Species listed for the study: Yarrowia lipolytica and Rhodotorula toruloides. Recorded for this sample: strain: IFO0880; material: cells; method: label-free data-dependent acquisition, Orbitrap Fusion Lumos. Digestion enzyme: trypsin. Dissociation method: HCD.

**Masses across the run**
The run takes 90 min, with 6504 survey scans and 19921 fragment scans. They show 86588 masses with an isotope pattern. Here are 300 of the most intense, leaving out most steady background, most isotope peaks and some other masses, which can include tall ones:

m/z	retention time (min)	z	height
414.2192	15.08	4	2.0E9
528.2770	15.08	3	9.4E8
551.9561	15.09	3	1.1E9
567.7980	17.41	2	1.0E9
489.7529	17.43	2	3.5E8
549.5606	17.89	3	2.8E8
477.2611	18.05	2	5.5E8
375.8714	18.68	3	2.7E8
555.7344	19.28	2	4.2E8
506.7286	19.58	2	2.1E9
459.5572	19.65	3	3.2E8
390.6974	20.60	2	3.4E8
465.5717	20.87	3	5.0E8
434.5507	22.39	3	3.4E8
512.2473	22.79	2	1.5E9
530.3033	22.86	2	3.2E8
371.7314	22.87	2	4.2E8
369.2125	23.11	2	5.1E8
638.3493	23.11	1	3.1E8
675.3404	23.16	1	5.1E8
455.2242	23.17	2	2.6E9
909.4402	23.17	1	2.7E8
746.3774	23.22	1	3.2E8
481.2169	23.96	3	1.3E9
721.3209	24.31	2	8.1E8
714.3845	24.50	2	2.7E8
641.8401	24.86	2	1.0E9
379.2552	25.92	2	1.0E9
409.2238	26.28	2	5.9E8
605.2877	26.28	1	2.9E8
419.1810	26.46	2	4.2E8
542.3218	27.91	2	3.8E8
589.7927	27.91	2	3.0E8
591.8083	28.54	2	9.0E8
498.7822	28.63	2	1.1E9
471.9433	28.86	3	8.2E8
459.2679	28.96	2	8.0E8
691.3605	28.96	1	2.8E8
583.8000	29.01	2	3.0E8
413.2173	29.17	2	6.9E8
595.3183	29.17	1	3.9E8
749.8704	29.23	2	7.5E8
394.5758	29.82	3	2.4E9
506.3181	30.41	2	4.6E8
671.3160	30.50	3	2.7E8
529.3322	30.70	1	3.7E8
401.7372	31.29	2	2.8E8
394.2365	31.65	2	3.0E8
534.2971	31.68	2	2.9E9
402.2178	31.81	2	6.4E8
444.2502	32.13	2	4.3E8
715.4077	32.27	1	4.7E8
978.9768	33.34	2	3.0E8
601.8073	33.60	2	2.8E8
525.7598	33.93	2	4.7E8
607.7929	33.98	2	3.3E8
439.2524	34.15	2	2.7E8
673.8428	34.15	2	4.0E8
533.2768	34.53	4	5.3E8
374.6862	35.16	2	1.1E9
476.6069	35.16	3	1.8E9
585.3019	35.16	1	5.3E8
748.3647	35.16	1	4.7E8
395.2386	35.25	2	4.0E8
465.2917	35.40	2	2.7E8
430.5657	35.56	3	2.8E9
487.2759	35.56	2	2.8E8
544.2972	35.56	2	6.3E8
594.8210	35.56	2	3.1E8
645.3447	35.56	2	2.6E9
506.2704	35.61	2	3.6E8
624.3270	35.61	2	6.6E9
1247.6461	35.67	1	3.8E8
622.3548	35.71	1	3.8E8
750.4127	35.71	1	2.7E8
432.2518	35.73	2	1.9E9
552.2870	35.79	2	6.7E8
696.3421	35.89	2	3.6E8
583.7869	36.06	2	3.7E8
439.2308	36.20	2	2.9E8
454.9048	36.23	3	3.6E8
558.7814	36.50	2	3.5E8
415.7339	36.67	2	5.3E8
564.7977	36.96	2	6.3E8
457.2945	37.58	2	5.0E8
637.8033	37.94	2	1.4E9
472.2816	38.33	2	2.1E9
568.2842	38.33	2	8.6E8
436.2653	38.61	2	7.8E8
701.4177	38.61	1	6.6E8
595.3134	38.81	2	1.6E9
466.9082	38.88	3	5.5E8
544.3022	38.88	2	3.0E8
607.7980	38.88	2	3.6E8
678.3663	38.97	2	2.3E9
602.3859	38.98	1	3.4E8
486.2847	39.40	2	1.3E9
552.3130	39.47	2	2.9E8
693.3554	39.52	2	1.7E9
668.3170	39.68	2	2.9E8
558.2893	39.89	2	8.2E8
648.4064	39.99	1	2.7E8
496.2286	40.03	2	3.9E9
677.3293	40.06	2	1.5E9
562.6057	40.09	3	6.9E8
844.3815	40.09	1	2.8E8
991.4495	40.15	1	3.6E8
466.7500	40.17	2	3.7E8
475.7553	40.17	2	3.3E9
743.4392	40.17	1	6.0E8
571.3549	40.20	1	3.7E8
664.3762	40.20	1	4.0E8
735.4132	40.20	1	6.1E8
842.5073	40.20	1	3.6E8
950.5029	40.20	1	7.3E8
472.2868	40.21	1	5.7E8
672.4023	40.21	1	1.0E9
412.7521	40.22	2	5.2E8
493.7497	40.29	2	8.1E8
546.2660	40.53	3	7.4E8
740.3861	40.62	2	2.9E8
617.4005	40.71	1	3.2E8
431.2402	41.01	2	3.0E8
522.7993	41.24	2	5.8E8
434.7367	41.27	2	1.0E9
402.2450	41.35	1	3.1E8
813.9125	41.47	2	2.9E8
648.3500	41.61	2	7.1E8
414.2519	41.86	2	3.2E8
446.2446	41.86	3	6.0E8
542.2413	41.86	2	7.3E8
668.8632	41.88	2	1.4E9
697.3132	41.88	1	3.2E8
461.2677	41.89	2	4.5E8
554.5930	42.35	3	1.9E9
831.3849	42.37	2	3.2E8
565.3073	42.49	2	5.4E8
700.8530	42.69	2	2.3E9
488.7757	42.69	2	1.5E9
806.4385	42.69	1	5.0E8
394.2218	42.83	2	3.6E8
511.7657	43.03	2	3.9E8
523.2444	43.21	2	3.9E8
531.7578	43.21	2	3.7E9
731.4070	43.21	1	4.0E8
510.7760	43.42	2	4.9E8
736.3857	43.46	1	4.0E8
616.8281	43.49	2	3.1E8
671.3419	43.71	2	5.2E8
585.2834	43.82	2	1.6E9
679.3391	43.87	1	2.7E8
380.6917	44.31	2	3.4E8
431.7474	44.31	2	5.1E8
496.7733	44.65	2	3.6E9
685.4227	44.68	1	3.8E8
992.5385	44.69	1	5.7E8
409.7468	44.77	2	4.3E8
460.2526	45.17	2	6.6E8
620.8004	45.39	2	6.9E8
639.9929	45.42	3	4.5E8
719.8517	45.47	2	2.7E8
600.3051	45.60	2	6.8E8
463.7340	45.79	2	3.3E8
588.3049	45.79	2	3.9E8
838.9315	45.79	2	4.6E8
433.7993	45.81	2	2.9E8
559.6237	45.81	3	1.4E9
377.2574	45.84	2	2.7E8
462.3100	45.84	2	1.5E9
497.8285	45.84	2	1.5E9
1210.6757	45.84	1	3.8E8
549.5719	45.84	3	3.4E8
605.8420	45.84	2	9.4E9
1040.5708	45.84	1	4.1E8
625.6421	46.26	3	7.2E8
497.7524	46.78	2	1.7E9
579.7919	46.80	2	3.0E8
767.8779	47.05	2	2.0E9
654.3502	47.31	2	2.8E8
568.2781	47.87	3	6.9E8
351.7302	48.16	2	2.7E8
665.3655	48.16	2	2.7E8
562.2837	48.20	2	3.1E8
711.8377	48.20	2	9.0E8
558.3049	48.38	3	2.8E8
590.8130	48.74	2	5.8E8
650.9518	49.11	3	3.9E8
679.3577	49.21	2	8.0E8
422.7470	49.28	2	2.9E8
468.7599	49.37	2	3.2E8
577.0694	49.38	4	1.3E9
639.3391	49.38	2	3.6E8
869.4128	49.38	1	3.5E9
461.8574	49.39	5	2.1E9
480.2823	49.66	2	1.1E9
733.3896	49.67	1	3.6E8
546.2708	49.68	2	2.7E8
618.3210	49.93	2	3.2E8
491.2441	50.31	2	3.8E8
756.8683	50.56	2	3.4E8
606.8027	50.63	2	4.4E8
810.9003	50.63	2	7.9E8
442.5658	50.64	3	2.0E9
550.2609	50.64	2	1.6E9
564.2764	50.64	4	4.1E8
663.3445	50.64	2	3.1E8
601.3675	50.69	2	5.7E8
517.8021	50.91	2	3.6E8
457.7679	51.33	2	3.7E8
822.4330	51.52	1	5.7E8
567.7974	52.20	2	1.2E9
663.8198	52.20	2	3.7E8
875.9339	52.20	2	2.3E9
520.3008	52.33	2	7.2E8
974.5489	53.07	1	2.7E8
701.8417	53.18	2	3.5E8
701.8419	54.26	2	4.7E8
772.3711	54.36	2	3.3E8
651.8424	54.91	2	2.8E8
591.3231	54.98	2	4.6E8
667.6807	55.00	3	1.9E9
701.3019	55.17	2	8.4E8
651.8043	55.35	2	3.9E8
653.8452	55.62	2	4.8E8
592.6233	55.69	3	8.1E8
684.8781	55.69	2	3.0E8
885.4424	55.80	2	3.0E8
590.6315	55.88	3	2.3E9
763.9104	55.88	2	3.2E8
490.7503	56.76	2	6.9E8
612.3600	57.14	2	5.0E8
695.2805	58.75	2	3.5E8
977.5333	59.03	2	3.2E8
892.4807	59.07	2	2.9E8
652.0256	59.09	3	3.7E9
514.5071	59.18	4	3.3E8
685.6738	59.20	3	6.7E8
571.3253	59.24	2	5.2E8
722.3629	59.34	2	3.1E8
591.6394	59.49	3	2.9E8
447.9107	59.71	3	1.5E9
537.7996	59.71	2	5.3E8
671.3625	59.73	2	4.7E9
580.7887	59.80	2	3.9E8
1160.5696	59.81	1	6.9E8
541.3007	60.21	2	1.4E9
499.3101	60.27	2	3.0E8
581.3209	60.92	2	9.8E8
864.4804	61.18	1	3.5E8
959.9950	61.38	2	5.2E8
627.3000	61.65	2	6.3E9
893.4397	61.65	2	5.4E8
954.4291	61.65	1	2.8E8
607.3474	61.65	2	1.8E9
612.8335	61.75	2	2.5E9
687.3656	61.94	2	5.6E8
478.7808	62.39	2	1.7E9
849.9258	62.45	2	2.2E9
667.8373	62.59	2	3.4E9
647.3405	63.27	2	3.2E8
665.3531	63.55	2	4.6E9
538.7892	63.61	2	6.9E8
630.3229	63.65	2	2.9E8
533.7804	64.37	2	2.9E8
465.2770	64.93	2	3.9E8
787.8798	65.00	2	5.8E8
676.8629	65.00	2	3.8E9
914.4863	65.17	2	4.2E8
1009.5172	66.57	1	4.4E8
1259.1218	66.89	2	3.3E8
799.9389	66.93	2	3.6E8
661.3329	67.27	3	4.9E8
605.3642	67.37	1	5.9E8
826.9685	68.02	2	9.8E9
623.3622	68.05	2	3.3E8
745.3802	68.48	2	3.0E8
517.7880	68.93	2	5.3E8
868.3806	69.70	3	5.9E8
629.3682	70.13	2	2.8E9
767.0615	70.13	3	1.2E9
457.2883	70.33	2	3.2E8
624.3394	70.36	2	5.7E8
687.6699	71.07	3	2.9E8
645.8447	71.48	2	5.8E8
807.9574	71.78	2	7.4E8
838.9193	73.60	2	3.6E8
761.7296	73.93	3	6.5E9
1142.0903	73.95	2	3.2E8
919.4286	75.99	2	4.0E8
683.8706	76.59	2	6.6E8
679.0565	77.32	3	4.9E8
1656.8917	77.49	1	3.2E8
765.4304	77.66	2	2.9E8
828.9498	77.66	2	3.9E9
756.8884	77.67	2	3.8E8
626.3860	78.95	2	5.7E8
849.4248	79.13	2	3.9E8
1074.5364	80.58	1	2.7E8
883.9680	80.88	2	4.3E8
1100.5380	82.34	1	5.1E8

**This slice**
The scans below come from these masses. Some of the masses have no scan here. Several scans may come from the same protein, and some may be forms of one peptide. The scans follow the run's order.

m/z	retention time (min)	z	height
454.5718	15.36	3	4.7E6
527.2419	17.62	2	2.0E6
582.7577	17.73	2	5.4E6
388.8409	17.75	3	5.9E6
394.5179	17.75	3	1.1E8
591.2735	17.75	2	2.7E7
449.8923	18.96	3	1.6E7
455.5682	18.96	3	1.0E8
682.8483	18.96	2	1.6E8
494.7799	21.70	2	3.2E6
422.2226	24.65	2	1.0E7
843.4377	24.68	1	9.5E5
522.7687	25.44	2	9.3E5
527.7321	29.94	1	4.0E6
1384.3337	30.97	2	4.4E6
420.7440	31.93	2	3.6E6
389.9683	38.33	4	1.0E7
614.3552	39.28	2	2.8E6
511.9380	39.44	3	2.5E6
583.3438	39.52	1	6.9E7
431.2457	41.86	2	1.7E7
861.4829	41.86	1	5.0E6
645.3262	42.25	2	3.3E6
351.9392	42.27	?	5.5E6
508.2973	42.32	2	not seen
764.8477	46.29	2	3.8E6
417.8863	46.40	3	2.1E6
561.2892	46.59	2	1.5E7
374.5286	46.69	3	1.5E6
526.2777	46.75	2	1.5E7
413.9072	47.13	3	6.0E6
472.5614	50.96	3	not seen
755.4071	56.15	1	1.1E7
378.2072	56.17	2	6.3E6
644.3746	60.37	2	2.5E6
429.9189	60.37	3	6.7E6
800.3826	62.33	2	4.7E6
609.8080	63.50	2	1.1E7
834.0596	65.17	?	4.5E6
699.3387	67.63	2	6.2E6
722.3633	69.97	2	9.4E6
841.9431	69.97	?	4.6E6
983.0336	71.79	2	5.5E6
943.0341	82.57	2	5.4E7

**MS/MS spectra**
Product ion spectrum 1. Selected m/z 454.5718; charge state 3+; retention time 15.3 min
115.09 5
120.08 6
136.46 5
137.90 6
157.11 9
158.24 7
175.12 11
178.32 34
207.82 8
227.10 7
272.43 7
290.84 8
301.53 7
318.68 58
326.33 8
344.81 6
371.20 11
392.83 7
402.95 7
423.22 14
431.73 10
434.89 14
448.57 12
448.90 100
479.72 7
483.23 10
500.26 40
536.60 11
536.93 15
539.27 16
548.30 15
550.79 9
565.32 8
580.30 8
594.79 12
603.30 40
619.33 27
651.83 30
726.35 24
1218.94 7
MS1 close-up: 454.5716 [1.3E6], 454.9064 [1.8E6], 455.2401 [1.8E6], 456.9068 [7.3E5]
Proposed sequence: RQTNPEAFRSR (99%)
Fragment ions:
  448.90 prec-NH3(3+)
  318.68 y5(2+)
  500.26 b4
  603.30 y10(2+)
  619.33 y5-NH3
  726.35 b6
  539.27 y9(2+)
  548.30 y4-NH3
  423.22 y7-NH3(2+)
  448.57 prec-H2O(3+)
  594.79 y10-NH3(2+)
  175.12 y1
  483.23 b4-NH3
  431.73 y7(2+)
  550.79 b9(2+)
  157.11 y1-H2O
  565.32 y4
  227.10 int(PE)
  120.08 immonium F

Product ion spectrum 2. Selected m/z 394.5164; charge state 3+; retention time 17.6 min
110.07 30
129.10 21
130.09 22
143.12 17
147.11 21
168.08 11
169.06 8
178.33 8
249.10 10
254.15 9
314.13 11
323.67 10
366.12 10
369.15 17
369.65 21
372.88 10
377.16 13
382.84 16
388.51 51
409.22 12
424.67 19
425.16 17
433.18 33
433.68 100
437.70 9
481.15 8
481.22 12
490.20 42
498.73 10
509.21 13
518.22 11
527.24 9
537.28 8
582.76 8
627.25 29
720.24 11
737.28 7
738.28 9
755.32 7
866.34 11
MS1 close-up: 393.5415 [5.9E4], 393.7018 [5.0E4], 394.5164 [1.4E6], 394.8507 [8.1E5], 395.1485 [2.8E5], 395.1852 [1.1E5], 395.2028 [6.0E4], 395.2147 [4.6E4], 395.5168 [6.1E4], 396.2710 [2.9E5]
Proposed sequence: QGLQQHC(+125.05)DK (99%)
Fragment ions:
  433.68 y6-NH3(2+)
  388.51 prec-H2O(3+)
  490.20 y3
  433.18 y6-H2O(2+)
  110.07 immonium H
  627.25 y4
  130.09 y1-NH3
  129.10 y1-H2O
  369.65 y5-NH3(2+)
  147.11 y1
  369.15 y5-H2O(2+)
  509.21 b8-H2O(2+)
  409.22 b4-H2O
  518.22 b8(2+)
  314.13 y4(2+)
  168.08 b2-H2O
  866.34 y6-NH3
  366.12 int(HC(+125.05))
  498.73 y7(2+)
  527.24 y8(2+)
  738.28 y5-NH3
  169.06 b2-NH3
  481.15 int(HC(+125.05)D)
  537.28 b5-H2O
  755.32 y5

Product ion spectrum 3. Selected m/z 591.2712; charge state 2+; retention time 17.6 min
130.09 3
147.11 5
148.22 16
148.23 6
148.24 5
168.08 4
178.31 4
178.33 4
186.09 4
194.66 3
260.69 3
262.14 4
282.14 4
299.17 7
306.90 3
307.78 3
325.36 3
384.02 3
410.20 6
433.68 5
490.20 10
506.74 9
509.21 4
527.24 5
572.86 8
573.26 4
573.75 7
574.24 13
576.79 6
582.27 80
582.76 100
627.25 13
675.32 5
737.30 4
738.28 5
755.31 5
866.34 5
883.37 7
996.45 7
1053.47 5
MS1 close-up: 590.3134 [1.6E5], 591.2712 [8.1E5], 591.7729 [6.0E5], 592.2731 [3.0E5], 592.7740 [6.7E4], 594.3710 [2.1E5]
The same neutral mass as scan 2, at another charge and at about the same time. Shared peaks include that scan's y1, y3, y4, y5 and y8(2+).
Proposed sequence: QGLQQHC(+125.05)DK (99%)
Fragment ions:
  582.76 prec-NH3(2+)
  582.27 prec-H2O(2+)
  627.25 y4
  490.20 y3
  883.37 y6
  996.45 y7
  299.17 b3
  410.20 b4-NH3
  755.31 y5
  866.34 y6-NH3
  527.24 y8(2+)
  147.11 y1
  1053.47 y8
  738.28 y5-NH3
  433.68 y6-NH3(2+)
  675.32 b6-NH3
  262.14 y2
  737.30 y5-H2O
  282.14 b3-NH3
  186.09 b2
  168.08 b2-H2O
  509.21 b8-H2O(2+)
  130.09 y1-NH3

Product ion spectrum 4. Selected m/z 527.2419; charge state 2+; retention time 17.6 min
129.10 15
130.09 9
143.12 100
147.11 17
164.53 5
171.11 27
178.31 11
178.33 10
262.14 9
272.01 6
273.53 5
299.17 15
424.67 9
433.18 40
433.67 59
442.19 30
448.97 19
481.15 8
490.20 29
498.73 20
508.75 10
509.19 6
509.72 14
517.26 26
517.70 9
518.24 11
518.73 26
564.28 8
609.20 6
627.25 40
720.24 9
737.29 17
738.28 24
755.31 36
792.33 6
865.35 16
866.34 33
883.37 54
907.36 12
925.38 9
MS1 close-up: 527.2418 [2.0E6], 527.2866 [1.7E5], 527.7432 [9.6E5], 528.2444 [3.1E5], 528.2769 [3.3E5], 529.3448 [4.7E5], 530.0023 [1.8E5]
Compared with scan 2, this peptide measures about 128.06 Da lighter. The peaks in common include that scan's y1, y3, y4, y5 and y7(2+).
Proposed sequence: GLQQHC(+125.05)DK (99%)
Fragment ions:
  143.12 a2
  433.67 y6-NH3(2+)
  883.37 y6
  433.18 y6-H2O(2+)
  627.25 y4
  755.31 y5
  866.34 y6-NH3
  442.19 y6(2+)
  490.20 y3
  171.11 b2
  518.73 prec-NH3(2+)
  738.28 y5-NH3
  498.73 y7(2+)
  737.29 y5-H2O
  147.11 y1
  865.35 y6-H2O
  299.17 b3
  129.10 y1-H2O
  907.36 b7
  518.24 prec-H2O(2+)
  262.14 y2
  130.09 y1-NH3
  481.15 int(HC(+125.05)D)
  564.28 b5
  609.20 int(QHC(+125.05)D)
  792.33 b6

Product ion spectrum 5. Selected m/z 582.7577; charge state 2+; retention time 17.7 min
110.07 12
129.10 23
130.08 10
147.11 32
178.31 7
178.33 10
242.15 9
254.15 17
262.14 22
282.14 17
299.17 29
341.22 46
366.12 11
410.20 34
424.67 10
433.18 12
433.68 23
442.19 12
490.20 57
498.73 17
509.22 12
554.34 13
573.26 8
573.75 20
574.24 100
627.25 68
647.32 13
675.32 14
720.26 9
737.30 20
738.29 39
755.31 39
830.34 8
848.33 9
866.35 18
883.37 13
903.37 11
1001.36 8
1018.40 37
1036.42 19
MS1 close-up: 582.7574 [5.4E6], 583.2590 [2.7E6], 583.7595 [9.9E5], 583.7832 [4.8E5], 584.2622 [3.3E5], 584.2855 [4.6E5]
Against scan 2, this peptide measures about 17.03 Da lighter. Recurring here: scan 2's y1, y3, y4, y5 and y7(2+).
Proposed sequence: (-17.03)-QGLQQHC(+125.05)DK (99%)
Fragment ions:
  574.24 prec-NH3(2+)
  627.25 y4
  490.20 y3
  738.29 y5-NH3
  755.31 y5
  1018.40 b8
  410.20 b4
  147.11 y1
  299.17 int(GLQ)
  129.10 y1-H2O
  433.68 y6-NH3(2+)
  262.14 y2
  737.30 y5-H2O
  573.75 prec-H2O(2+)
  866.35 y6-NH3
  282.14 b3
  498.73 y7(2+)
  254.15 a3
  675.32 b6
  647.32 a6
  883.37 y6
  433.18 y6-H2O(2+)
  442.19 y6(2+)
  110.07 immonium H
  903.37 b7
  366.12 int(HC(+125.05))
  130.08 y1-NH3
  242.15 int(LQ)
  1001.36 b8-NH3

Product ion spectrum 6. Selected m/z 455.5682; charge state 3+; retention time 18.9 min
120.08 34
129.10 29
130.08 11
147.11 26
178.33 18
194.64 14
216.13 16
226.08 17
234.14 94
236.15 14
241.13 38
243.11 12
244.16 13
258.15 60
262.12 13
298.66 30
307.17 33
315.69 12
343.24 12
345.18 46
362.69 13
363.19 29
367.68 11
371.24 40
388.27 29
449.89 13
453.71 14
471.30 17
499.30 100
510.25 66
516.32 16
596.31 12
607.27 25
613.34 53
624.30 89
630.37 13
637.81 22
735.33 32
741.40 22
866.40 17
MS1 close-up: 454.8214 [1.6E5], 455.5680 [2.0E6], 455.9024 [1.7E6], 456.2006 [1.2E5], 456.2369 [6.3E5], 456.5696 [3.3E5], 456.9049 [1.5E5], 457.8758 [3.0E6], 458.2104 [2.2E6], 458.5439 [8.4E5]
Proposed sequence: TRIQNQNFESK (99%)
Fragment ions:
  499.30 b4
  234.14 y2
  624.30 y5
  510.25 y4
  258.15 b2
  613.34 b5
  345.18 y3-H2O
  371.24 b3
  241.13 b2-NH3
  120.08 immonium F
  307.17 b5(2+)
  735.33 y6-NH3
  298.66 b5-NH3(2+)
  129.10 y1-H2O
  363.19 y3
  147.11 y1
  607.27 y5-NH3
  741.40 b6
  471.30 a4
  866.40 y7
  216.13 y2-H2O
  362.69 b6-NH3(2+)
  262.12 int(NF)
  449.89 prec-NH3(3+)
  243.11 int(QN)
  343.24 a3
  596.31 b5-NH3
  130.08 y1-NH3
  367.68 y6-H2O(2+)

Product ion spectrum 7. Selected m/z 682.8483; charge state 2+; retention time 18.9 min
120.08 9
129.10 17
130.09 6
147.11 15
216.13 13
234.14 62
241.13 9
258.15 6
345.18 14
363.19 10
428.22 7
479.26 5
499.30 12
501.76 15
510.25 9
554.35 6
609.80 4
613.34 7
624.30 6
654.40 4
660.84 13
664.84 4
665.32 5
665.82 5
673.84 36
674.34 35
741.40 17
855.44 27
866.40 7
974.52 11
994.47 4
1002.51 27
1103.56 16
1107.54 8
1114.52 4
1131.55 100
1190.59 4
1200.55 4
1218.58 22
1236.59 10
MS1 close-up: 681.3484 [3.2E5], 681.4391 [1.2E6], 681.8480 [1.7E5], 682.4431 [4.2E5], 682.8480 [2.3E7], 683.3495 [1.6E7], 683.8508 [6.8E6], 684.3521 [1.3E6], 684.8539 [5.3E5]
The same neutral mass as scan 6, in a different charge state and at about the same time. Recurring here: scan 6's b5, b6, y1, y2, y3, y4, y5 and y7.
Proposed sequence: TRIQNQNFESK (99%)
Fragment ions:
  1131.55 b9
  234.14 y2
  673.84 prec-H2O(2+)
  674.34 prec-NH3(2+)
  855.44 b7
  1002.51 b8
  1218.58 b10
  741.40 b6
  129.10 y1-H2O
  1103.56 a9
  501.76 b8(2+)
  147.11 y1
  345.18 y3-H2O
  216.13 y2-H2O
  499.30 b4
  974.52 a8
  363.19 y3
  241.13 b2-NH3
  510.25 y4
  120.08 immonium F
  1107.54 y9
  866.40 y7
  613.34 b5
  428.22 b7(2+)
  258.15 b2
  624.30 y5
  130.09 y1-NH3
  1190.59 a10
  1114.52 b9-NH3
  609.80 b10(2+)

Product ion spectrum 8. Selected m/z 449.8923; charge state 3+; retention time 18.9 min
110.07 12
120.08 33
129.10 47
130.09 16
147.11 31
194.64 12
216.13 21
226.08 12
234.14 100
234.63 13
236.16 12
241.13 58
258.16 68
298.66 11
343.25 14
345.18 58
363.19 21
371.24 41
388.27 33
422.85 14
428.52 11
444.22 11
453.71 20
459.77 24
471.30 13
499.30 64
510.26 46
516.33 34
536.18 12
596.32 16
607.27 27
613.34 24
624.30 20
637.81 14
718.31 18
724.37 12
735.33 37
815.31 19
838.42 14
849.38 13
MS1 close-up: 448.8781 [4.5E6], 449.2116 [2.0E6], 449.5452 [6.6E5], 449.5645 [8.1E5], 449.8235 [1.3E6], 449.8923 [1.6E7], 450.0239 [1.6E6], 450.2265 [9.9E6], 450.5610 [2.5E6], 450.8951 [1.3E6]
Proposed sequence: TRIQNQ(-17.03)NFESK (50%); or TRIQN(-17.03)QNFESK (25%)
The peaks do not settle the modification site.
Fragment ions, taking the likeliest candidate:
  234.14 y2
  258.16 b2
  499.30 b4
  241.13 b2-NH3
  345.18 y3-H2O
  129.10 y1-H2O
  510.26 y4
  371.24 b3
  735.33 y6
  120.08 immonium F
  147.11 y1
  607.27 y5-NH3
  613.34 b5
  363.19 y3
  216.13 y2-H2O
  624.30 y5
  718.31 y6-NH3
  130.09 y1-NH3
  596.32 b5-NH3
  343.25 a3
  838.42 b7
  471.30 a4
  849.38 y7
  724.37 b6
  226.08 int(NQ(-17.03))
  444.22 prec-NH3(3+)
  298.66 b5-NH3(2+)

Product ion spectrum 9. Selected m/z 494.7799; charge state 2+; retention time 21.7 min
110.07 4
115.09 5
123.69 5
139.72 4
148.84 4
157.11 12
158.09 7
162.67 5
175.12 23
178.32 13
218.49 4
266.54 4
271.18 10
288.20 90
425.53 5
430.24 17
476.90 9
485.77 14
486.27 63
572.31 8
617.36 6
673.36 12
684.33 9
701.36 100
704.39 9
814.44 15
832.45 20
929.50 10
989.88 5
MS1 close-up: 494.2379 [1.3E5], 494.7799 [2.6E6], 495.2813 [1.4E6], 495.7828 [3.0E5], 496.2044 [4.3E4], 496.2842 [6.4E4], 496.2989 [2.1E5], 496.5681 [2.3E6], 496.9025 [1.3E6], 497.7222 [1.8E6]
Proposed sequence: RQSSIELR (95%)
Fragment ions:
  701.36 b6
  288.20 y2
  486.27 prec-NH3(2+)
  175.12 y1
  832.45 y7
  814.44 b7
  485.77 prec-H2O(2+)
  673.36 a6
  157.11 y1-H2O
  271.18 y2-NH3
  684.33 b6-NH3
  704.39 y6
  572.31 b5
  158.09 y1-NH3
  617.36 y5

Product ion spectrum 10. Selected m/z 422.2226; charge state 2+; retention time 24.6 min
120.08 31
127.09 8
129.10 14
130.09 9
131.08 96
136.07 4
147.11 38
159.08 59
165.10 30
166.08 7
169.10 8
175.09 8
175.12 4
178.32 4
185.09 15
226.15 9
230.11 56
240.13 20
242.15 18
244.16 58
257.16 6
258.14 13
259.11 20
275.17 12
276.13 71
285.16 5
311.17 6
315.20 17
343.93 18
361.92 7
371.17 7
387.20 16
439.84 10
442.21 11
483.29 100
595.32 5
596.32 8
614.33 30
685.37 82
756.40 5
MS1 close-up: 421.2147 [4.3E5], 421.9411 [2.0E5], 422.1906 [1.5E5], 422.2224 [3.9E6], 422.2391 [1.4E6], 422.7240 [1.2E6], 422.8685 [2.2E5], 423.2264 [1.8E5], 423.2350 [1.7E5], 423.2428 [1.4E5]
Proposed sequence: SAAMPAAPK (99%)
Fragment ions:
  483.29 y5
  131.08 a2
  685.37 y7
  159.08 b2
  244.16 y2
  230.11 b3
  147.11 y1
  614.33 y6
  240.13 int(PAA)
  242.15 y5(2+)
  315.20 y3
  129.10 y1-H2O
  130.09 y1-NH3
  226.15 y2-H2O
  169.10 int(PA)
  371.17 int(AAMP)
  756.40 y8

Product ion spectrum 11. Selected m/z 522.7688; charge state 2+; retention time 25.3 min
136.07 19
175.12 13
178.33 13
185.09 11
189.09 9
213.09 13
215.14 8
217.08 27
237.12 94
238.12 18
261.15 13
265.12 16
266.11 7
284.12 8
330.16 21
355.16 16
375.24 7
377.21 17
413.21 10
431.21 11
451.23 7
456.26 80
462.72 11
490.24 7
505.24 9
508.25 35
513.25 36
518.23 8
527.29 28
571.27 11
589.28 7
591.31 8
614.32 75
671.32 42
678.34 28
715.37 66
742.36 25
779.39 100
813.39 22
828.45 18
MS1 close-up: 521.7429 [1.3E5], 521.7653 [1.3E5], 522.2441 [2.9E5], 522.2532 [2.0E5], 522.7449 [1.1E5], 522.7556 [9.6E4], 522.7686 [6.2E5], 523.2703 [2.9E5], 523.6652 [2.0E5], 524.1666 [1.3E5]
Proposed sequence: TDLTSAPPSR (99%)
Fragment ions:
  456.26 y4
  614.32 y6
  715.37 y7
  527.29 y5
  217.08 b2
  330.16 b3
  828.45 y8
  175.12 y1
  571.27 b6-H2O
  431.21 b4
  413.21 b4-H2O
  189.09 a2
  589.28 b6
Likely interfering peptide: TYTSTDSLR, charge 2, m/z 522.25; its peaks: b2 265.12, y3 375.24, y5 591.31, y6 678.34, y7 779.39

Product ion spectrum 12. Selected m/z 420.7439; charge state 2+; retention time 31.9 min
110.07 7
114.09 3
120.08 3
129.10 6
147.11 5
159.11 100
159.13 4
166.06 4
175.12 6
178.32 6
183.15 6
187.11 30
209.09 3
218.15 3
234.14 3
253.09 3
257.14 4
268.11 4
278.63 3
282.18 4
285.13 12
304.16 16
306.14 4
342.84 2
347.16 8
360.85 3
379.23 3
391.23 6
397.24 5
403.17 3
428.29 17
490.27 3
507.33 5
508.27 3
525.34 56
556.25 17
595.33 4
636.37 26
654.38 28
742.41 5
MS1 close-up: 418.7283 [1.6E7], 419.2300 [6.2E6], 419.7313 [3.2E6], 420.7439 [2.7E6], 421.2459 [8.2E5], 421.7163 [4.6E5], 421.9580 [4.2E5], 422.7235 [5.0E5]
Proposed sequence: SVEPPLAK (98%)
Fragment ions:
  159.11 a2
  525.34 y5
  187.11 b2
  654.38 y6
  636.37 y6-H2O
  428.29 y4
  129.10 y1-H2O
  147.11 y1
  282.18 int(PLA)
  218.15 y2
  379.23 int(PPLA)

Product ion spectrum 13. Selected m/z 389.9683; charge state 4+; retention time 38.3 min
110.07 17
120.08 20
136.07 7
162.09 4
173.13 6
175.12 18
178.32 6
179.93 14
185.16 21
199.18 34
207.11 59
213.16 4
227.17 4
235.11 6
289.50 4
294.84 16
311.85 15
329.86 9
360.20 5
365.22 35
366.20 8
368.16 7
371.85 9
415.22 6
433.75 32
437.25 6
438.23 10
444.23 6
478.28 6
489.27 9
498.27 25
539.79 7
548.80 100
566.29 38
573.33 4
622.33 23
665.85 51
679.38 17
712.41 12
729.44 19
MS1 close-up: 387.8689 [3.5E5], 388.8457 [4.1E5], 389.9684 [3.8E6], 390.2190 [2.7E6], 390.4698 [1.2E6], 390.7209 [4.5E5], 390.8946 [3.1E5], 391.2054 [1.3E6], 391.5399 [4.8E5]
Proposed sequence: IISFTEHPSTIRR (99%)
Fragment ions:
  548.80 y9(2+)
  207.11 int(SF-CO)
  665.85 y11(2+)
  365.22 y6(2+)
  199.18 a2
  433.75 y7(2+)
  498.27 y8(2+)
  622.33 y10(2+)
  120.08 immonium F
  729.44 y6
  175.12 y1
  110.07 immonium H
  712.41 y6-NH3
  489.27 y8-H2O(2+)
  366.20 y9(3+)
  368.16 int(TEH)
  539.79 y9-H2O(2+)
  415.22 y10(3+)
  235.11 int(SF)
  444.23 y11(3+)
  227.17 b2
  289.50 y7(3+)

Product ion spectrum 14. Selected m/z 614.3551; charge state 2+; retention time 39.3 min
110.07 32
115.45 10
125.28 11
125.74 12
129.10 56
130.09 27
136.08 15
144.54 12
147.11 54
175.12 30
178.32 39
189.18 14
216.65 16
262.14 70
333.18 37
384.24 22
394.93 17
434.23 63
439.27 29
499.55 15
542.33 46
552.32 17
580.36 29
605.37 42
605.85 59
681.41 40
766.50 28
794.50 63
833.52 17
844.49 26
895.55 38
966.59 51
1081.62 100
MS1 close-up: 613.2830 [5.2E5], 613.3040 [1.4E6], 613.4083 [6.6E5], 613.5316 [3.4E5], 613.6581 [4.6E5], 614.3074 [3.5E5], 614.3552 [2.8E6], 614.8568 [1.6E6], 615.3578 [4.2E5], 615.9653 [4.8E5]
Proposed sequence: NRLPVTITADK (99%)
Fragment ions:
  1081.62 b10
  262.14 y2
  794.50 b7
  434.23 y4
  605.85 prec-NH3(2+)
  129.10 y1-H2O
  147.11 y1
  966.59 b9
  605.37 prec-H2O(2+)
  681.41 b6
  895.55 b8
  333.18 y3
  580.36 b5
  439.27 b8-H2O(2+)
  130.09 y1-NH3
  844.49 y8
  384.24 b3

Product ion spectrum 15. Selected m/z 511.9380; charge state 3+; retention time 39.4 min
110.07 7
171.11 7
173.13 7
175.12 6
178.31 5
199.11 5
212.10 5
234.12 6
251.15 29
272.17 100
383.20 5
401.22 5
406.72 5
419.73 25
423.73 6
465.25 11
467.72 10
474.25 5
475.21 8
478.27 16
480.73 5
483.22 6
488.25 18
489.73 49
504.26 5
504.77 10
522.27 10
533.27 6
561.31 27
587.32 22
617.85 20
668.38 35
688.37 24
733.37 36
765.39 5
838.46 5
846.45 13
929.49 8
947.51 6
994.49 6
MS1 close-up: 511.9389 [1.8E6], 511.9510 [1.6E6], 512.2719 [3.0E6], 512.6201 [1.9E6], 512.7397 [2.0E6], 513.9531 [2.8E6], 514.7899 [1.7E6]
Proposed sequence: LHPSSPNLTVTDPR (99%)
Fragment ions:
  272.17 y2
  733.37 b7
  251.15 b2
  688.37 y6
  587.32 y5
  488.25 y4
  846.45 b8
  465.25 b9-H2O(2+)
  522.27 b5
  929.49 b9-H2O
  110.07 immonium H
  175.12 y1
  483.22 int(PSSPN)
  423.73 b8(2+)
  947.51 b9
  504.26 b5-H2O
  474.25 b9(2+)
  212.10 int(PN)

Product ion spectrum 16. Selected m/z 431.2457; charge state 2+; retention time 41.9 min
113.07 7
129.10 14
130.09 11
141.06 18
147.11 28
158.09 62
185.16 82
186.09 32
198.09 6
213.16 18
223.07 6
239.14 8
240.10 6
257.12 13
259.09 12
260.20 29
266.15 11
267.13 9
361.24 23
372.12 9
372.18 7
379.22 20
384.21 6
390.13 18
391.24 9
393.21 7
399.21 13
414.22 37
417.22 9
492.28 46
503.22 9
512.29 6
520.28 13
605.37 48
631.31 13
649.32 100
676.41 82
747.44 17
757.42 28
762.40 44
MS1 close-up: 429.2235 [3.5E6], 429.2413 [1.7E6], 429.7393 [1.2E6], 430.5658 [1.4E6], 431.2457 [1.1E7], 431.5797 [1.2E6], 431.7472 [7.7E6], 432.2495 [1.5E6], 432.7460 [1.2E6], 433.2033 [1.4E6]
Proposed sequence: NAAIMTLK (99%)
Fragment ions:
  676.41 y6
  158.09 a2
  605.37 y5
  492.28 y4
  186.09 b2
  260.20 y2
  147.11 y1
  361.24 y3
  747.44 y7
  129.10 y1-H2O
  257.12 b3
  130.09 y1-NH3
  417.22 int(AIMT)
  240.10 b3-NH3

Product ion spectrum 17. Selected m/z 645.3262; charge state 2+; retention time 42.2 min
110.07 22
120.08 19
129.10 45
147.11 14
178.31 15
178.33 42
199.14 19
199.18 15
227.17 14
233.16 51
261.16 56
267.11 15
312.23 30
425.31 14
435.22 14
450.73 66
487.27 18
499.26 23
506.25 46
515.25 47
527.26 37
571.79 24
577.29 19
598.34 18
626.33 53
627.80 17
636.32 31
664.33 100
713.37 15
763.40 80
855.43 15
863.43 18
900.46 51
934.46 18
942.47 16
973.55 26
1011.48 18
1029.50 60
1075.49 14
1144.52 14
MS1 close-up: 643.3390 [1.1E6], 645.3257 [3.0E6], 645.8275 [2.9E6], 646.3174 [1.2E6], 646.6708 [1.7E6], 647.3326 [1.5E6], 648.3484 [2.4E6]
Proposed sequence: FLEHVSAASSNK (99%)
Fragment ions:
  664.33 y7
  763.40 y8
  450.73 y9(2+)
  1029.50 b10
  261.16 b2
  626.33 b5
  233.16 a2
  900.46 y9
  515.25 b10(2+)
  506.25 y5
  129.10 y1-H2O
  527.26 b4
  636.32 prec-H2O(2+)
  571.79 y11(2+)
  499.26 a4
  110.07 immonium H
  120.08 immonium F
  577.29 y6
  1011.48 b10-H2O
  598.34 a5
  942.47 b9
  855.43 b8
  713.37 b6
  267.11 int(EH)
  435.22 y4
  147.11 y1

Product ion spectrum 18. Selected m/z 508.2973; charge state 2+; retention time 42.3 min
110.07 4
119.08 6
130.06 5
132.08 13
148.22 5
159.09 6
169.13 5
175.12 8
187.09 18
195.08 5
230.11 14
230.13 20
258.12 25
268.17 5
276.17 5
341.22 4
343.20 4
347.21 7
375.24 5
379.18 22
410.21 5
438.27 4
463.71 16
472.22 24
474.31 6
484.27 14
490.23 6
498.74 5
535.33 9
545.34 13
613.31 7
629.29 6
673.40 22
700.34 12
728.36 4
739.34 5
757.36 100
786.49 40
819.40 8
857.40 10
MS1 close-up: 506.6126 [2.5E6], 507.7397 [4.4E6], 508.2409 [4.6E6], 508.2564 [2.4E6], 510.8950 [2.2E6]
Proposed sequence: TQLQAVSLR (99%)
Fragment ions:
  786.49 y7
  673.40 y6
  230.11 b2
  545.34 y5
  175.12 y1
  474.31 y4
  375.24 y3
  343.20 b3

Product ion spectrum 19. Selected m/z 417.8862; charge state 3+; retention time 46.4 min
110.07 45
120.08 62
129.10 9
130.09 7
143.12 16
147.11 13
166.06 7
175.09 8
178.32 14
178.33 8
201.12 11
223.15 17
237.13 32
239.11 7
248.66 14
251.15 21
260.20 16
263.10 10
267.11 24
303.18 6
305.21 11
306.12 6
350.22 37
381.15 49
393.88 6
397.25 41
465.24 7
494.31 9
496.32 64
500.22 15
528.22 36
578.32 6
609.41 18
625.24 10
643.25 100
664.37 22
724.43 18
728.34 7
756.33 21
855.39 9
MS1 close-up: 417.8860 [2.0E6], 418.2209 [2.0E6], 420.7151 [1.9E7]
Proposed sequence: HEGGFDIVHIK (99%)
Fragment ions:
  643.25 b6
  496.32 y4
  120.08 immonium F
  381.15 b4
  110.07 immonium H
  397.25 y3
  350.22 int(IVH)
  528.22 b5
  237.13 int(VH)
  267.11 b2
  251.15 int(HI)
  756.33 b7
  724.43 y6
  609.41 y5
  223.15 int(HI-CO)
  260.20 y2
  500.22 a5
  248.66 y4(2+)
  147.11 y1
  305.21 y5(2+)
  625.24 b6-H2O
  263.10 int(FD)
  129.10 y1-H2O
  855.39 b8
  465.24 int(DIVH)
  728.34 a7
  130.09 y1-NH3
  239.11 a2
  306.12 b3-H2O

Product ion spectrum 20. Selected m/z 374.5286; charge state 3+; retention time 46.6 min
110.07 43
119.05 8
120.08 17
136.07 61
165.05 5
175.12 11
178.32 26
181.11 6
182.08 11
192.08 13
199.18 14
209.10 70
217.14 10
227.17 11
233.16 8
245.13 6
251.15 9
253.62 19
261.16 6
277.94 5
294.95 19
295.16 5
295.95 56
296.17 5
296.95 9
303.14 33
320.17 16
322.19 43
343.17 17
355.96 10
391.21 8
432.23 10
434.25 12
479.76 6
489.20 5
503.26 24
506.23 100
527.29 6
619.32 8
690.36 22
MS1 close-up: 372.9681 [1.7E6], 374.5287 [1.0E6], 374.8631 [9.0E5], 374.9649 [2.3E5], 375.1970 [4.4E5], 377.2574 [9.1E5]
Proposed sequence: YRADIAHLY (99%)
Fragment ions:
  506.23 b4
  209.10 int(AH)
  136.07 immonium Y
  322.19 int(IAH)
  110.07 immonium H
  303.14 b2-NH3
  503.26 y4
  690.36 b6
  253.62 b4(2+)
  343.17 int(RAD)
  320.17 b2
  182.08 y1
  432.23 y3
  251.15 int(HL)
  391.21 b3
  619.32 b5
  181.11 int(AH-CO)
  479.76 y8(2+)
  295.16 y2
  489.20 b4-NH3

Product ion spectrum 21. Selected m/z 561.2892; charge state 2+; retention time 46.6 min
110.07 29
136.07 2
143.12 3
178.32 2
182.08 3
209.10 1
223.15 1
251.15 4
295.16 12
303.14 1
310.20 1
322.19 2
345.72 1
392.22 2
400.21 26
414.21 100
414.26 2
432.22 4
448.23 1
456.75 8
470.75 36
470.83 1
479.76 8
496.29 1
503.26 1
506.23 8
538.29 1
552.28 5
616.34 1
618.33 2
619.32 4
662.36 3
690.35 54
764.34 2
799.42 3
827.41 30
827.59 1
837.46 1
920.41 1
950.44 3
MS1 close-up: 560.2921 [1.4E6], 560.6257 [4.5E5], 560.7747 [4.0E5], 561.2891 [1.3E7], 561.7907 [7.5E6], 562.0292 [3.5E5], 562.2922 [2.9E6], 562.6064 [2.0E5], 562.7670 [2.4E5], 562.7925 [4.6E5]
The same neutral mass as scan 20, in a different charge state and at about the same time. Shared peaks include that scan's b4, b5, b6, y1, y2, y3, y4 and y8(2+).
Proposed sequence: YRADIAHLY (99%)
Fragment ions:
  414.21 b7(2+)
  690.35 b6
  470.75 b8(2+)
  827.41 b7
  110.07 immonium H
  295.16 y2
  479.76 y8(2+)
  506.23 b4
  552.28 prec-H2O(2+)
  432.22 y3
  619.32 b5
  251.15 int(HL)
  662.36 a6
  799.42 a7
  182.08 y1
  322.19 int(IAH)
  136.07 immonium Y
  616.34 y5
  503.26 y4
  223.15 int(HL-CO)
  209.10 int(AH)
  303.14 b2-NH3

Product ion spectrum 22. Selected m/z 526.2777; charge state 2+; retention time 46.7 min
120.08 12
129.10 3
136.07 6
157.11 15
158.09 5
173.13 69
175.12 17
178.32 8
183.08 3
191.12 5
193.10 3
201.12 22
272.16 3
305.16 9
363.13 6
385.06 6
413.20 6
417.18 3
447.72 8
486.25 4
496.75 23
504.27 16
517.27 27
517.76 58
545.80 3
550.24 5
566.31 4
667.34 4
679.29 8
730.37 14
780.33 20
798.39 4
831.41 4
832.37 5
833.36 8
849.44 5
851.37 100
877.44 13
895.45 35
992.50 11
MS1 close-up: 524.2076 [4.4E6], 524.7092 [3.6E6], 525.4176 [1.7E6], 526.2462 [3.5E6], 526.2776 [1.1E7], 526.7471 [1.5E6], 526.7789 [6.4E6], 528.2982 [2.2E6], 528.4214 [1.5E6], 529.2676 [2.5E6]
Proposed sequence: RPMTPFFR (98%)
Fragment ions:
  517.76 prec-NH3(2+)
  895.45 y7
  517.27 prec-H2O(2+)
  175.12 y1
  157.11 y1-H2O
  730.37 b6
  877.44 b7
  120.08 immonium F
  305.16 y2-NH3
  158.09 y1-NH3
  849.44 a7
  566.31 y4
  486.25 b4
  798.39 y6

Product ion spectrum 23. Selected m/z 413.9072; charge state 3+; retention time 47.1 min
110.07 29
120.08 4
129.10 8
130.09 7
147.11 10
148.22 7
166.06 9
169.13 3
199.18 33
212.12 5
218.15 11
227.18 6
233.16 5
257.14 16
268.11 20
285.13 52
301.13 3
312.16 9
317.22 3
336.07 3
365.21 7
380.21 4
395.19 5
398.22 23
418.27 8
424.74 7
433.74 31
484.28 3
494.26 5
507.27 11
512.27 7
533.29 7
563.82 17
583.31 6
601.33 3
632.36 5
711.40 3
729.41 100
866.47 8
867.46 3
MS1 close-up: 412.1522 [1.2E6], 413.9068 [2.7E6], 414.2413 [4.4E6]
Proposed sequence: IIFHPVDTVAK (99%)
Fragment ions:
  729.41 y7
  285.13 int(FH)
  199.18 a2
  433.74 y8(2+)
  110.07 immonium H
  398.22 int(IFH)
  563.82 y10(2+)
  257.14 int(FH-CO)
  507.27 y9(2+)
  218.15 y2
  147.11 y1
  312.16 int(PVD)
  129.10 y1-H2O
  418.27 y4
  866.47 y8
  365.21 y7(2+)
  424.74 y8-H2O(2+)
  512.27 int(PVDTV)
  533.29 y5
  130.09 y1-NH3
  227.18 b2
  583.31 int(PVDTVA)
  632.36 y6
  120.08 immonium F
  317.22 y3
  711.40 y7-H2O

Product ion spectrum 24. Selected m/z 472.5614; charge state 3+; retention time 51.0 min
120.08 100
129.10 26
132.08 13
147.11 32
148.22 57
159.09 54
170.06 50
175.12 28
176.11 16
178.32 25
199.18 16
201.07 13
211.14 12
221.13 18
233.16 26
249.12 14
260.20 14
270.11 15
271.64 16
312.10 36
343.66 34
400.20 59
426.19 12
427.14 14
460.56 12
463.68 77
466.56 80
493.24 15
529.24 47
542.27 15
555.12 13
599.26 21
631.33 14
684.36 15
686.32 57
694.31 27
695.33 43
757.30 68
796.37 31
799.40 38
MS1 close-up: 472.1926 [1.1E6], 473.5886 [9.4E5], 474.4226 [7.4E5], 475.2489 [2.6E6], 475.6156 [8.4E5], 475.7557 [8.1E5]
Proposed sequence: QC(+125.05)FILGSHNSGK (70%)
Fragment ions:
  120.08 immonium F
  466.56 prec-H2O(3+)
  400.20 y8(2+)
  686.32 y7
  799.40 y8
  343.66 y7(2+)
  147.11 y1
  129.10 y1-H2O
  599.26 b4-H2O
  271.64 y5(2+)
  542.27 y5

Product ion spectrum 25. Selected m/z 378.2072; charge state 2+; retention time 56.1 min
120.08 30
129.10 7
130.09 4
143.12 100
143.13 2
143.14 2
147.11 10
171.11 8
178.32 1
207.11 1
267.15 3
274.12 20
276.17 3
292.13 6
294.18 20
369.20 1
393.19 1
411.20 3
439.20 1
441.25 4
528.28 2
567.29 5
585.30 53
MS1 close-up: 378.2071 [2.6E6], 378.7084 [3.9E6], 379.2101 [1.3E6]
Proposed sequence: GIGSFFK (99%)
Fragment ions:
  143.12 a2
  585.30 y5
  120.08 immonium F
  294.18 y2
  274.12 int(GSF-H2O)
  147.11 y1
  171.11 b2
  129.10 y1-H2O
  292.13 int(GSF)
  567.29 y5-H2O
  130.09 y1-NH3
  441.25 y3
  276.17 y2-H2O
  528.28 y4
  439.20 int(GSFF)
  369.20 prec-H2O(2+)

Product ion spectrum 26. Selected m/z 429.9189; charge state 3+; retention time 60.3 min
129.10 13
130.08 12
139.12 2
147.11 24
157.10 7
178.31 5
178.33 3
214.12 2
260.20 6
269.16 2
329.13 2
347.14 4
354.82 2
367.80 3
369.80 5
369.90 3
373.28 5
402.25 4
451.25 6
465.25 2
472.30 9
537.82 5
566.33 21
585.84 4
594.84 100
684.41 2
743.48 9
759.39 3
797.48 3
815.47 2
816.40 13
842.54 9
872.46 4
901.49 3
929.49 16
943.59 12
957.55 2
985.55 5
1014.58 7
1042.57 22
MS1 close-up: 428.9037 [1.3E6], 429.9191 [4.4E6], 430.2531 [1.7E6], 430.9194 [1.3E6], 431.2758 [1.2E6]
Proposed sequence: VGGMTVVRDLIK (99%)
Fragment ions:
  594.84 y11(2+)
  147.11 y1
  566.33 y10(2+)
  129.10 a2
  943.59 y8
  130.08 y1-NH3
  472.30 y8(2+)
  743.48 y6
  842.54 y7
  157.10 b2
  260.20 y2
  537.82 y9(2+)
  373.28 y3
  585.84 y11-H2O(2+)
  347.14 int(GGMT)
  214.12 b3

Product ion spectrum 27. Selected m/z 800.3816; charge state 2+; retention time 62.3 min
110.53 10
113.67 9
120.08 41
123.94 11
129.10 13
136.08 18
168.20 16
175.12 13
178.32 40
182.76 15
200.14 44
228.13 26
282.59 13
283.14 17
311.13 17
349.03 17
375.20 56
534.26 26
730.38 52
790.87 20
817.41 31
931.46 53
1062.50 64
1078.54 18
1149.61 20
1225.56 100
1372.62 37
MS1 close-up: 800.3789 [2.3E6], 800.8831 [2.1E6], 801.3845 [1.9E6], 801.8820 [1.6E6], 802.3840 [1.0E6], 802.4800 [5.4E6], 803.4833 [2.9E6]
Proposed sequence: NLFYMNSPVTSNGR (99%)
Fragment ions:
  1225.56 y11
  1062.50 y10
  375.20 b3
  931.46 y9
  730.38 y7
  200.14 a2
  120.08 immonium F
  1372.62 y12
  817.41 y8
  534.26 y5
  228.13 b2
  136.08 immonium Y
  175.12 y1

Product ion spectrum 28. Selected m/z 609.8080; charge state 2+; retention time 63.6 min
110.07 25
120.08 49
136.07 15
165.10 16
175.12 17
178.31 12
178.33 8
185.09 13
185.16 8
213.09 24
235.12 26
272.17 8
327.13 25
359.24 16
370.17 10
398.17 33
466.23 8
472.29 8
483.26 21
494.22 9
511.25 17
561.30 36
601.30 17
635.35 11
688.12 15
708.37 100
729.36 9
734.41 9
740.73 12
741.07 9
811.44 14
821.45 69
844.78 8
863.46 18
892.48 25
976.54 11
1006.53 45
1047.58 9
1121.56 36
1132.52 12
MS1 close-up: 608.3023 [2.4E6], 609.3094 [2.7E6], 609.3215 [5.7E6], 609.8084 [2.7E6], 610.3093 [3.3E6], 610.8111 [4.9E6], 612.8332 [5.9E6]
Proposed sequence: PDNALFSDLAR (99%)
Fragment ions:
  708.37 y6
  821.45 y7
  120.08 immonium F
  1006.53 y9
  1121.56 y10
  561.30 y5
  398.17 b4
  892.48 y8
  327.13 b3
  213.09 b2
  483.26 a5
  601.30 prec-NH3(2+)
  175.12 y1
  511.25 b5
  359.24 y3
  185.09 a2
  370.17 a4
  494.22 b5-NH3

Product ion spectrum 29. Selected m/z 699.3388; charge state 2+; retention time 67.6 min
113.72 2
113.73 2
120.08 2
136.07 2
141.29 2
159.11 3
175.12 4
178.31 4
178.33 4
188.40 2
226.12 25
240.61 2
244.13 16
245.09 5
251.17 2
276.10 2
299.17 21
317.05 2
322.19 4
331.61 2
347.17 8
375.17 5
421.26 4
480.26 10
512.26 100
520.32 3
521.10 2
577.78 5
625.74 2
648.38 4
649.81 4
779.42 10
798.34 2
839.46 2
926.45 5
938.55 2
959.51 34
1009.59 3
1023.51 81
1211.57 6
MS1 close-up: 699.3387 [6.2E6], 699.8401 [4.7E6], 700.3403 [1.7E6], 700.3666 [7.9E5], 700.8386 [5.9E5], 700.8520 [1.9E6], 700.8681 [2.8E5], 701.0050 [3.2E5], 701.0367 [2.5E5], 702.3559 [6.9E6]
Proposed sequence: VSGMPM(+15.99)MQVVFR (98%)
Fragment ions:
  512.26 y8(2+)
  1023.51 y8
  959.51 y8-CH4SO
  226.12 b3-H2O
  244.13 b3
  779.42 y6
  480.26 y8-CH4SO(2+)
  347.17 a4
  1211.57 y10
  245.09 int(PM(+15.99))
  926.45 y7
  577.78 y9(2+)
  375.17 b4
  649.81 y11(2+)
  421.26 y3
  648.38 y5
  175.12 y1
  322.19 y2
  520.32 y4
  159.11 a2
  120.08 immonium F
  276.10 int(SGM)

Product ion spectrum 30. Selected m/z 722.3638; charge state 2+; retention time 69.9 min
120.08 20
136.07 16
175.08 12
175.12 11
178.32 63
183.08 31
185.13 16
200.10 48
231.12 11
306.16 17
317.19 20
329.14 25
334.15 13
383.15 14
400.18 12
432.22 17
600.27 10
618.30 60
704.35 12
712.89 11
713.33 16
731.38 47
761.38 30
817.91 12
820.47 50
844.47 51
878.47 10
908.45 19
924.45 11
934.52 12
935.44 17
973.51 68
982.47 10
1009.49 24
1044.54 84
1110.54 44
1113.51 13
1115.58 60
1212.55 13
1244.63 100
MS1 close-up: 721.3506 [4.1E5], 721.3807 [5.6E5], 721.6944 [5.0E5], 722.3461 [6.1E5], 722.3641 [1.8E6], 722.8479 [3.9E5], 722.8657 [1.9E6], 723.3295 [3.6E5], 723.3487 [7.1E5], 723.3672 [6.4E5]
Proposed sequence: AQEAAELLWDAAR (99%)
Fragment ions:
  1244.63 y11
  1044.54 y9
  973.51 y8
  618.30 y5
  1115.58 y10
  844.47 y7
  200.10 b2
  731.38 y6
  183.08 b2-NH3
  329.14 b3
  317.19 y3
  432.22 y4
  383.15 b4-NH3
  400.18 b4
  175.12 y1
  600.27 b6

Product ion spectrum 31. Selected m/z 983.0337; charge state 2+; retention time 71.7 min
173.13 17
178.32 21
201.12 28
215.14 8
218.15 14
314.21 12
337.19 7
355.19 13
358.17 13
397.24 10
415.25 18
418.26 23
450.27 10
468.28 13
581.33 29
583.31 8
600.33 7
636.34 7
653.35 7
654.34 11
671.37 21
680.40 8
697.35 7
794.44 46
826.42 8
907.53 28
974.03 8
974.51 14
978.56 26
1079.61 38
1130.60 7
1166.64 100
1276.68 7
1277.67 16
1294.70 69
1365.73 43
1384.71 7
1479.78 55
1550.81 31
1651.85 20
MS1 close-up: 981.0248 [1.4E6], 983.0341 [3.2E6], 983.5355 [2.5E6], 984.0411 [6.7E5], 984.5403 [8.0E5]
Proposed sequence: SLITANAQSTAINVYSIAK (99%)
Fragment ions:
  1166.64 y11
  1294.70 y12
  1479.78 y14
  794.44 y7
  1365.73 y13
  1079.61 y10
  1550.81 y15
  581.33 y5
  907.53 y8
  201.12 b2
  978.56 y9
  418.26 y4
  671.37 b7
  1651.85 y16
  415.25 b4
  173.13 a2
  1277.67 y12-NH3
  974.51 prec-NH3(2+)
  218.15 y2
  468.28 b5-H2O
  358.17 int(TANA)
  314.21 b3
  654.34 b7-NH3
  397.24 b4-H2O
  974.03 prec-H2O(2+)
  583.31 b6-NH3
  826.42 y16(2+)
  680.40 y6
  1276.68 y12-H2O
  600.33 b6
  653.35 b7-H2O

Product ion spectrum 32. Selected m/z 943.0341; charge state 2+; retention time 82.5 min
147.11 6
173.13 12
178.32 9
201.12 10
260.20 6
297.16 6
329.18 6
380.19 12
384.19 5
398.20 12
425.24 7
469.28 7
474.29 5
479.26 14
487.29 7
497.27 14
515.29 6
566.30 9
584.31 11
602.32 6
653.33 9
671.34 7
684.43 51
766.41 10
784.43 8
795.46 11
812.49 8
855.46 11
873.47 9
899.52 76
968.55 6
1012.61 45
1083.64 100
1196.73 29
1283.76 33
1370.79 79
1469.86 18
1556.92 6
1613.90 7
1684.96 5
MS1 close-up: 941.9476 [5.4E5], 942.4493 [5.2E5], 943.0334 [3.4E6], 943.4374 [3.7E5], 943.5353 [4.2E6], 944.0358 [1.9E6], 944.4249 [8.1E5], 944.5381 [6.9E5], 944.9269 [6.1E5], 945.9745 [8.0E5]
Proposed sequence: SIAGSVSSIAISQPLDVIK (99%)
Fragment ions:
  1083.64 y10
  1370.79 y13
  899.52 y8
  684.43 y6
  1012.61 y9
  1283.76 y12
  1196.73 y11
  1469.86 y14
  497.27 b6-H2O
  398.20 b5-H2O
  173.13 a2
  855.46 b10-H2O
  584.31 b7-H2O
  795.46 y7-NH3
  201.12 b2
  873.47 b10
  784.43 b9-H2O
  812.49 y7
  671.34 b8-H2O
  425.24 int(PLDV)
  487.29 a6
  260.20 y2
  968.55 b11-H2O
  602.32 b7
  147.11 y1
  329.18 b4
  515.29 b6
  1684.96 y17
  474.29 y4

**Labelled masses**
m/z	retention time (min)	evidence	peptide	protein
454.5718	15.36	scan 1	RQTNPEAFRSR	Putative GGC1-protein of the mitochondrial carrier family (A0A061BIG1)
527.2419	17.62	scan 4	GLQQHC(+125.05)DK	BY PROTMAP: gi|342320884|gb|EGU12822.1| NADP-dependent alcohol dehydrogenase [Rhodotorula glutinis ATCC 204091] (A0A0K3CCX8)
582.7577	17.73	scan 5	(-17.03)-QGLQQHC(+125.05)DK	BY PROTMAP: gi|342320884|gb|EGU12822.1| NADP-dependent alcohol dehydrogenase [Rhodotorula glutinis ATCC 204091] (A0A0K3CCX8)
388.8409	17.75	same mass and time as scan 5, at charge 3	(-17.03)-QGLQQHC(+125.05)DK	BY PROTMAP: gi|342320884|gb|EGU12822.1| NADP-dependent alcohol dehydrogenase [Rhodotorula glutinis ATCC 204091] (A0A0K3CCX8)
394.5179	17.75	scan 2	QGLQQHC(+125.05)DK	BY PROTMAP: gi|342320884|gb|EGU12822.1| NADP-dependent alcohol dehydrogenase [Rhodotorula glutinis ATCC 204091] (A0A0K3CCX8)
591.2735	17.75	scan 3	QGLQQHC(+125.05)DK	BY PROTMAP: gi|342320884|gb|EGU12822.1| NADP-dependent alcohol dehydrogenase [Rhodotorula glutinis ATCC 204091] (A0A0K3CCX8)
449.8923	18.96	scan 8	TRIQNQ(-17.03)NFESK (only a guess)	Putative GGC1-protein of the mitochondrial carrier family (A0A061BIG1), if the peptide is right
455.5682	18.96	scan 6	TRIQNQNFESK	Putative GGC1-protein of the mitochondrial carrier family (A0A061BIG1)
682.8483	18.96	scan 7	TRIQNQNFESK	Putative GGC1-protein of the mitochondrial carrier family (A0A061BIG1)
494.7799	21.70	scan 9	RQSSIELR	Acyl-CoA thioesterase 8 (A0A511KFM7)
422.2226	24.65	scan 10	SAAMPAAPK	DNA polymerase delta subunit 3 (A0A061BCX8)
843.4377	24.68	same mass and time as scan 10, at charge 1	SAAMPAAPK	DNA polymerase delta subunit 3 (A0A061BCX8)
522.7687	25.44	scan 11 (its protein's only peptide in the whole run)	TDLTSAPPSR	BY PROTMAP: gi|342320571|gb|EGU12511.1| GDSL Lipase/Acylhydrolase [Rhodotorula glutinis ATCC 204091] (A0A0K3CGU2) (rests on one peptide)
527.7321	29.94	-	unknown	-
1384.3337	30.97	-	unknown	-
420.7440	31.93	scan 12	SVEPPLAK	Protein HGH1 homolog (A0A511K7W4)
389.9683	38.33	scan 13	IISFTEHPSTIRR	Protein HGH1 homolog (A0A511K7W4)
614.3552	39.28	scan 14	NRLPVTITADK	alpha,alpha-trehalose-phosphate synthase (UDP-forming) (A0A2S9ZWM2)
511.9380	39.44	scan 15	LHPSSPNLTVTDPR	Protein kinase domain-containing protein (A0A2T0A573)
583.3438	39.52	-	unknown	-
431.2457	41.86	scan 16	NAAIMTLK	Symplekin tight junction protein C terminal-domain containing protein (A0A0K3CGS5)
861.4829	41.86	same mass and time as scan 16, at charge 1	NAAIMTLK	Symplekin tight junction protein C terminal-domain containing protein (A0A0K3CGS5)
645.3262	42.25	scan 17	FLEHVSAASSNK	Symplekin tight junction protein C terminal-domain containing protein (A0A0K3CGS5)
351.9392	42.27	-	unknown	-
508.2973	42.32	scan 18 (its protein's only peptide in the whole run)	TQLQAVSLR	RHTO0S06e05160g1_1 (A0A061AVX7) (rests on one peptide)
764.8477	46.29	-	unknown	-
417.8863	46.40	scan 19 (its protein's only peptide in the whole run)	HEGGFDIVHIK	RPS4 (rests on one peptide)
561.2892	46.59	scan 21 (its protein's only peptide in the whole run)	YRADIAHLY	30S ribosomal protein s13 (A0A511KFX8) (rests on one peptide)
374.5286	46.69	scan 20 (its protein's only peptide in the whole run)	YRADIAHLY	30S ribosomal protein s13 (A0A511KFX8) (rests on one peptide)
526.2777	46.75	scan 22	RPMTPFFR	BY PROTMAP: gi|342320884|gb|EGU12822.1| NADP-dependent alcohol dehydrogenase [Rhodotorula glutinis ATCC 204091] (A0A0K3CCX8)
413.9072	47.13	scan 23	IIFHPVDTVAK	Putative GGC1-protein of the mitochondrial carrier family (A0A061BIG1)
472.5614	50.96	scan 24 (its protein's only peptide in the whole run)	QC(+125.05)FILGSHNSGK (uncertain)	BY PROTMAP: gi|472587351|gb|EMS24850.1| cytoplasmic dynein light intermediate chain 1 [Rhodosporidium toruloides NP11] gi|647401280|emb|CDR47408.1| RHTO0S14e03290g1_1 [Rhodosporidium toruloides] (A0A0K3CEI4), if the peptide is right (rests on one peptide)
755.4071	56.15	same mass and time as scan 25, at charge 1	GIGSFFK	DNA polymerase delta subunit 3 (A0A061BCX8)
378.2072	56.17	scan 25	GIGSFFK	DNA polymerase delta subunit 3 (A0A061BCX8)
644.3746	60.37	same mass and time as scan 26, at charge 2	VGGMTVVRDLIK	Putative GGC1-protein of the mitochondrial carrier family (A0A061BIG1)
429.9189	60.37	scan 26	VGGMTVVRDLIK	Putative GGC1-protein of the mitochondrial carrier family (A0A061BIG1)
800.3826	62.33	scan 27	NLFYMNSPVTSNGR	Acyl-CoA thioesterase 8 (A0A511KFM7)
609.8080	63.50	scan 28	PDNALFSDLAR	Protein kinase domain-containing protein (A0A2T0A573)
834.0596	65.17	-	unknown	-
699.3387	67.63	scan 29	VSGMPM(+15.99)MQVVFR	Putative GGC1-protein of the mitochondrial carrier family (A0A061BIG1)
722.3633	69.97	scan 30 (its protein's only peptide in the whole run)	AQEAAELLWDAAR	RHTO0S09e07382g1_1 (A0A061B5A1) (rests on one peptide)
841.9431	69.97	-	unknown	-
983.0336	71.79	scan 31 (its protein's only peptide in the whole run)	SLITANAQSTAINVYSIAK	Chloride channel proteink (A0A511KGS0) (rests on one peptide)
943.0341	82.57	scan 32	SIAGSVSSIAISQPLDVIK	Putative GGC1-protein of the mitochondrial carrier family (A0A061BIG1)

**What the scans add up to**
- Scans 1, 6, 7, 23, 26, 29 and 32: 6 peptides of Putative GGC1-protein of the mitochondrial carrier family (AAT19DRAFT_13757, A0A061BIG1). These scans cover residues 28-38, 45-56, 145-155 and 215-256 of its 296 residues. Scan 8 may belong here too.
- Scans 2, 3, 4, 5 and 22: 3 peptides of BY PROTMAP: gi|342320884|gb|EGU12822.1| NADP-dependent alcohol dehydrogenase [Rhodotorula glutinis ATCC 204091] (FGENESH: predicted gene_5.169, A0A0K3CCX8). These scans cover residues 215-222 and 320-328 of its 590 residues.
- Scans 9 and 27: 2 peptides of Acyl-CoA thioesterase 8 (Rt10032_c07g3198, A0A511KFM7). These scans cover residues 196-203 and 294-307 of its 335 residues.
- Scans 10 and 25: 2 peptides of DNA polymerase delta subunit 3 (RHTO0S_11e03686g, A0A061BCX8). These scans cover residues 197-205 and 410-416 of its 418 residues.
- Scans 12 and 13: 2 peptides of Protein HGH1 homolog (Rt10032_c01g0103, A0A511K7W4). These scans cover residues 206-226 of its 449 residues.
- Scans 15 and 28: 2 peptides of Protein kinase domain-containing protein (AAT19DRAFT_15922, A0A2T0A573). These scans cover residues 350-363 and 588-598 of its 976 residues.
- Scans 16 and 17: 2 peptides of Symplekin tight junction protein C terminal-domain containing protein (FGENESH: predicted gene_9.101, A0A0K3CGS5). These scans cover residues 526-537 and 607-614 of its 1040 residues.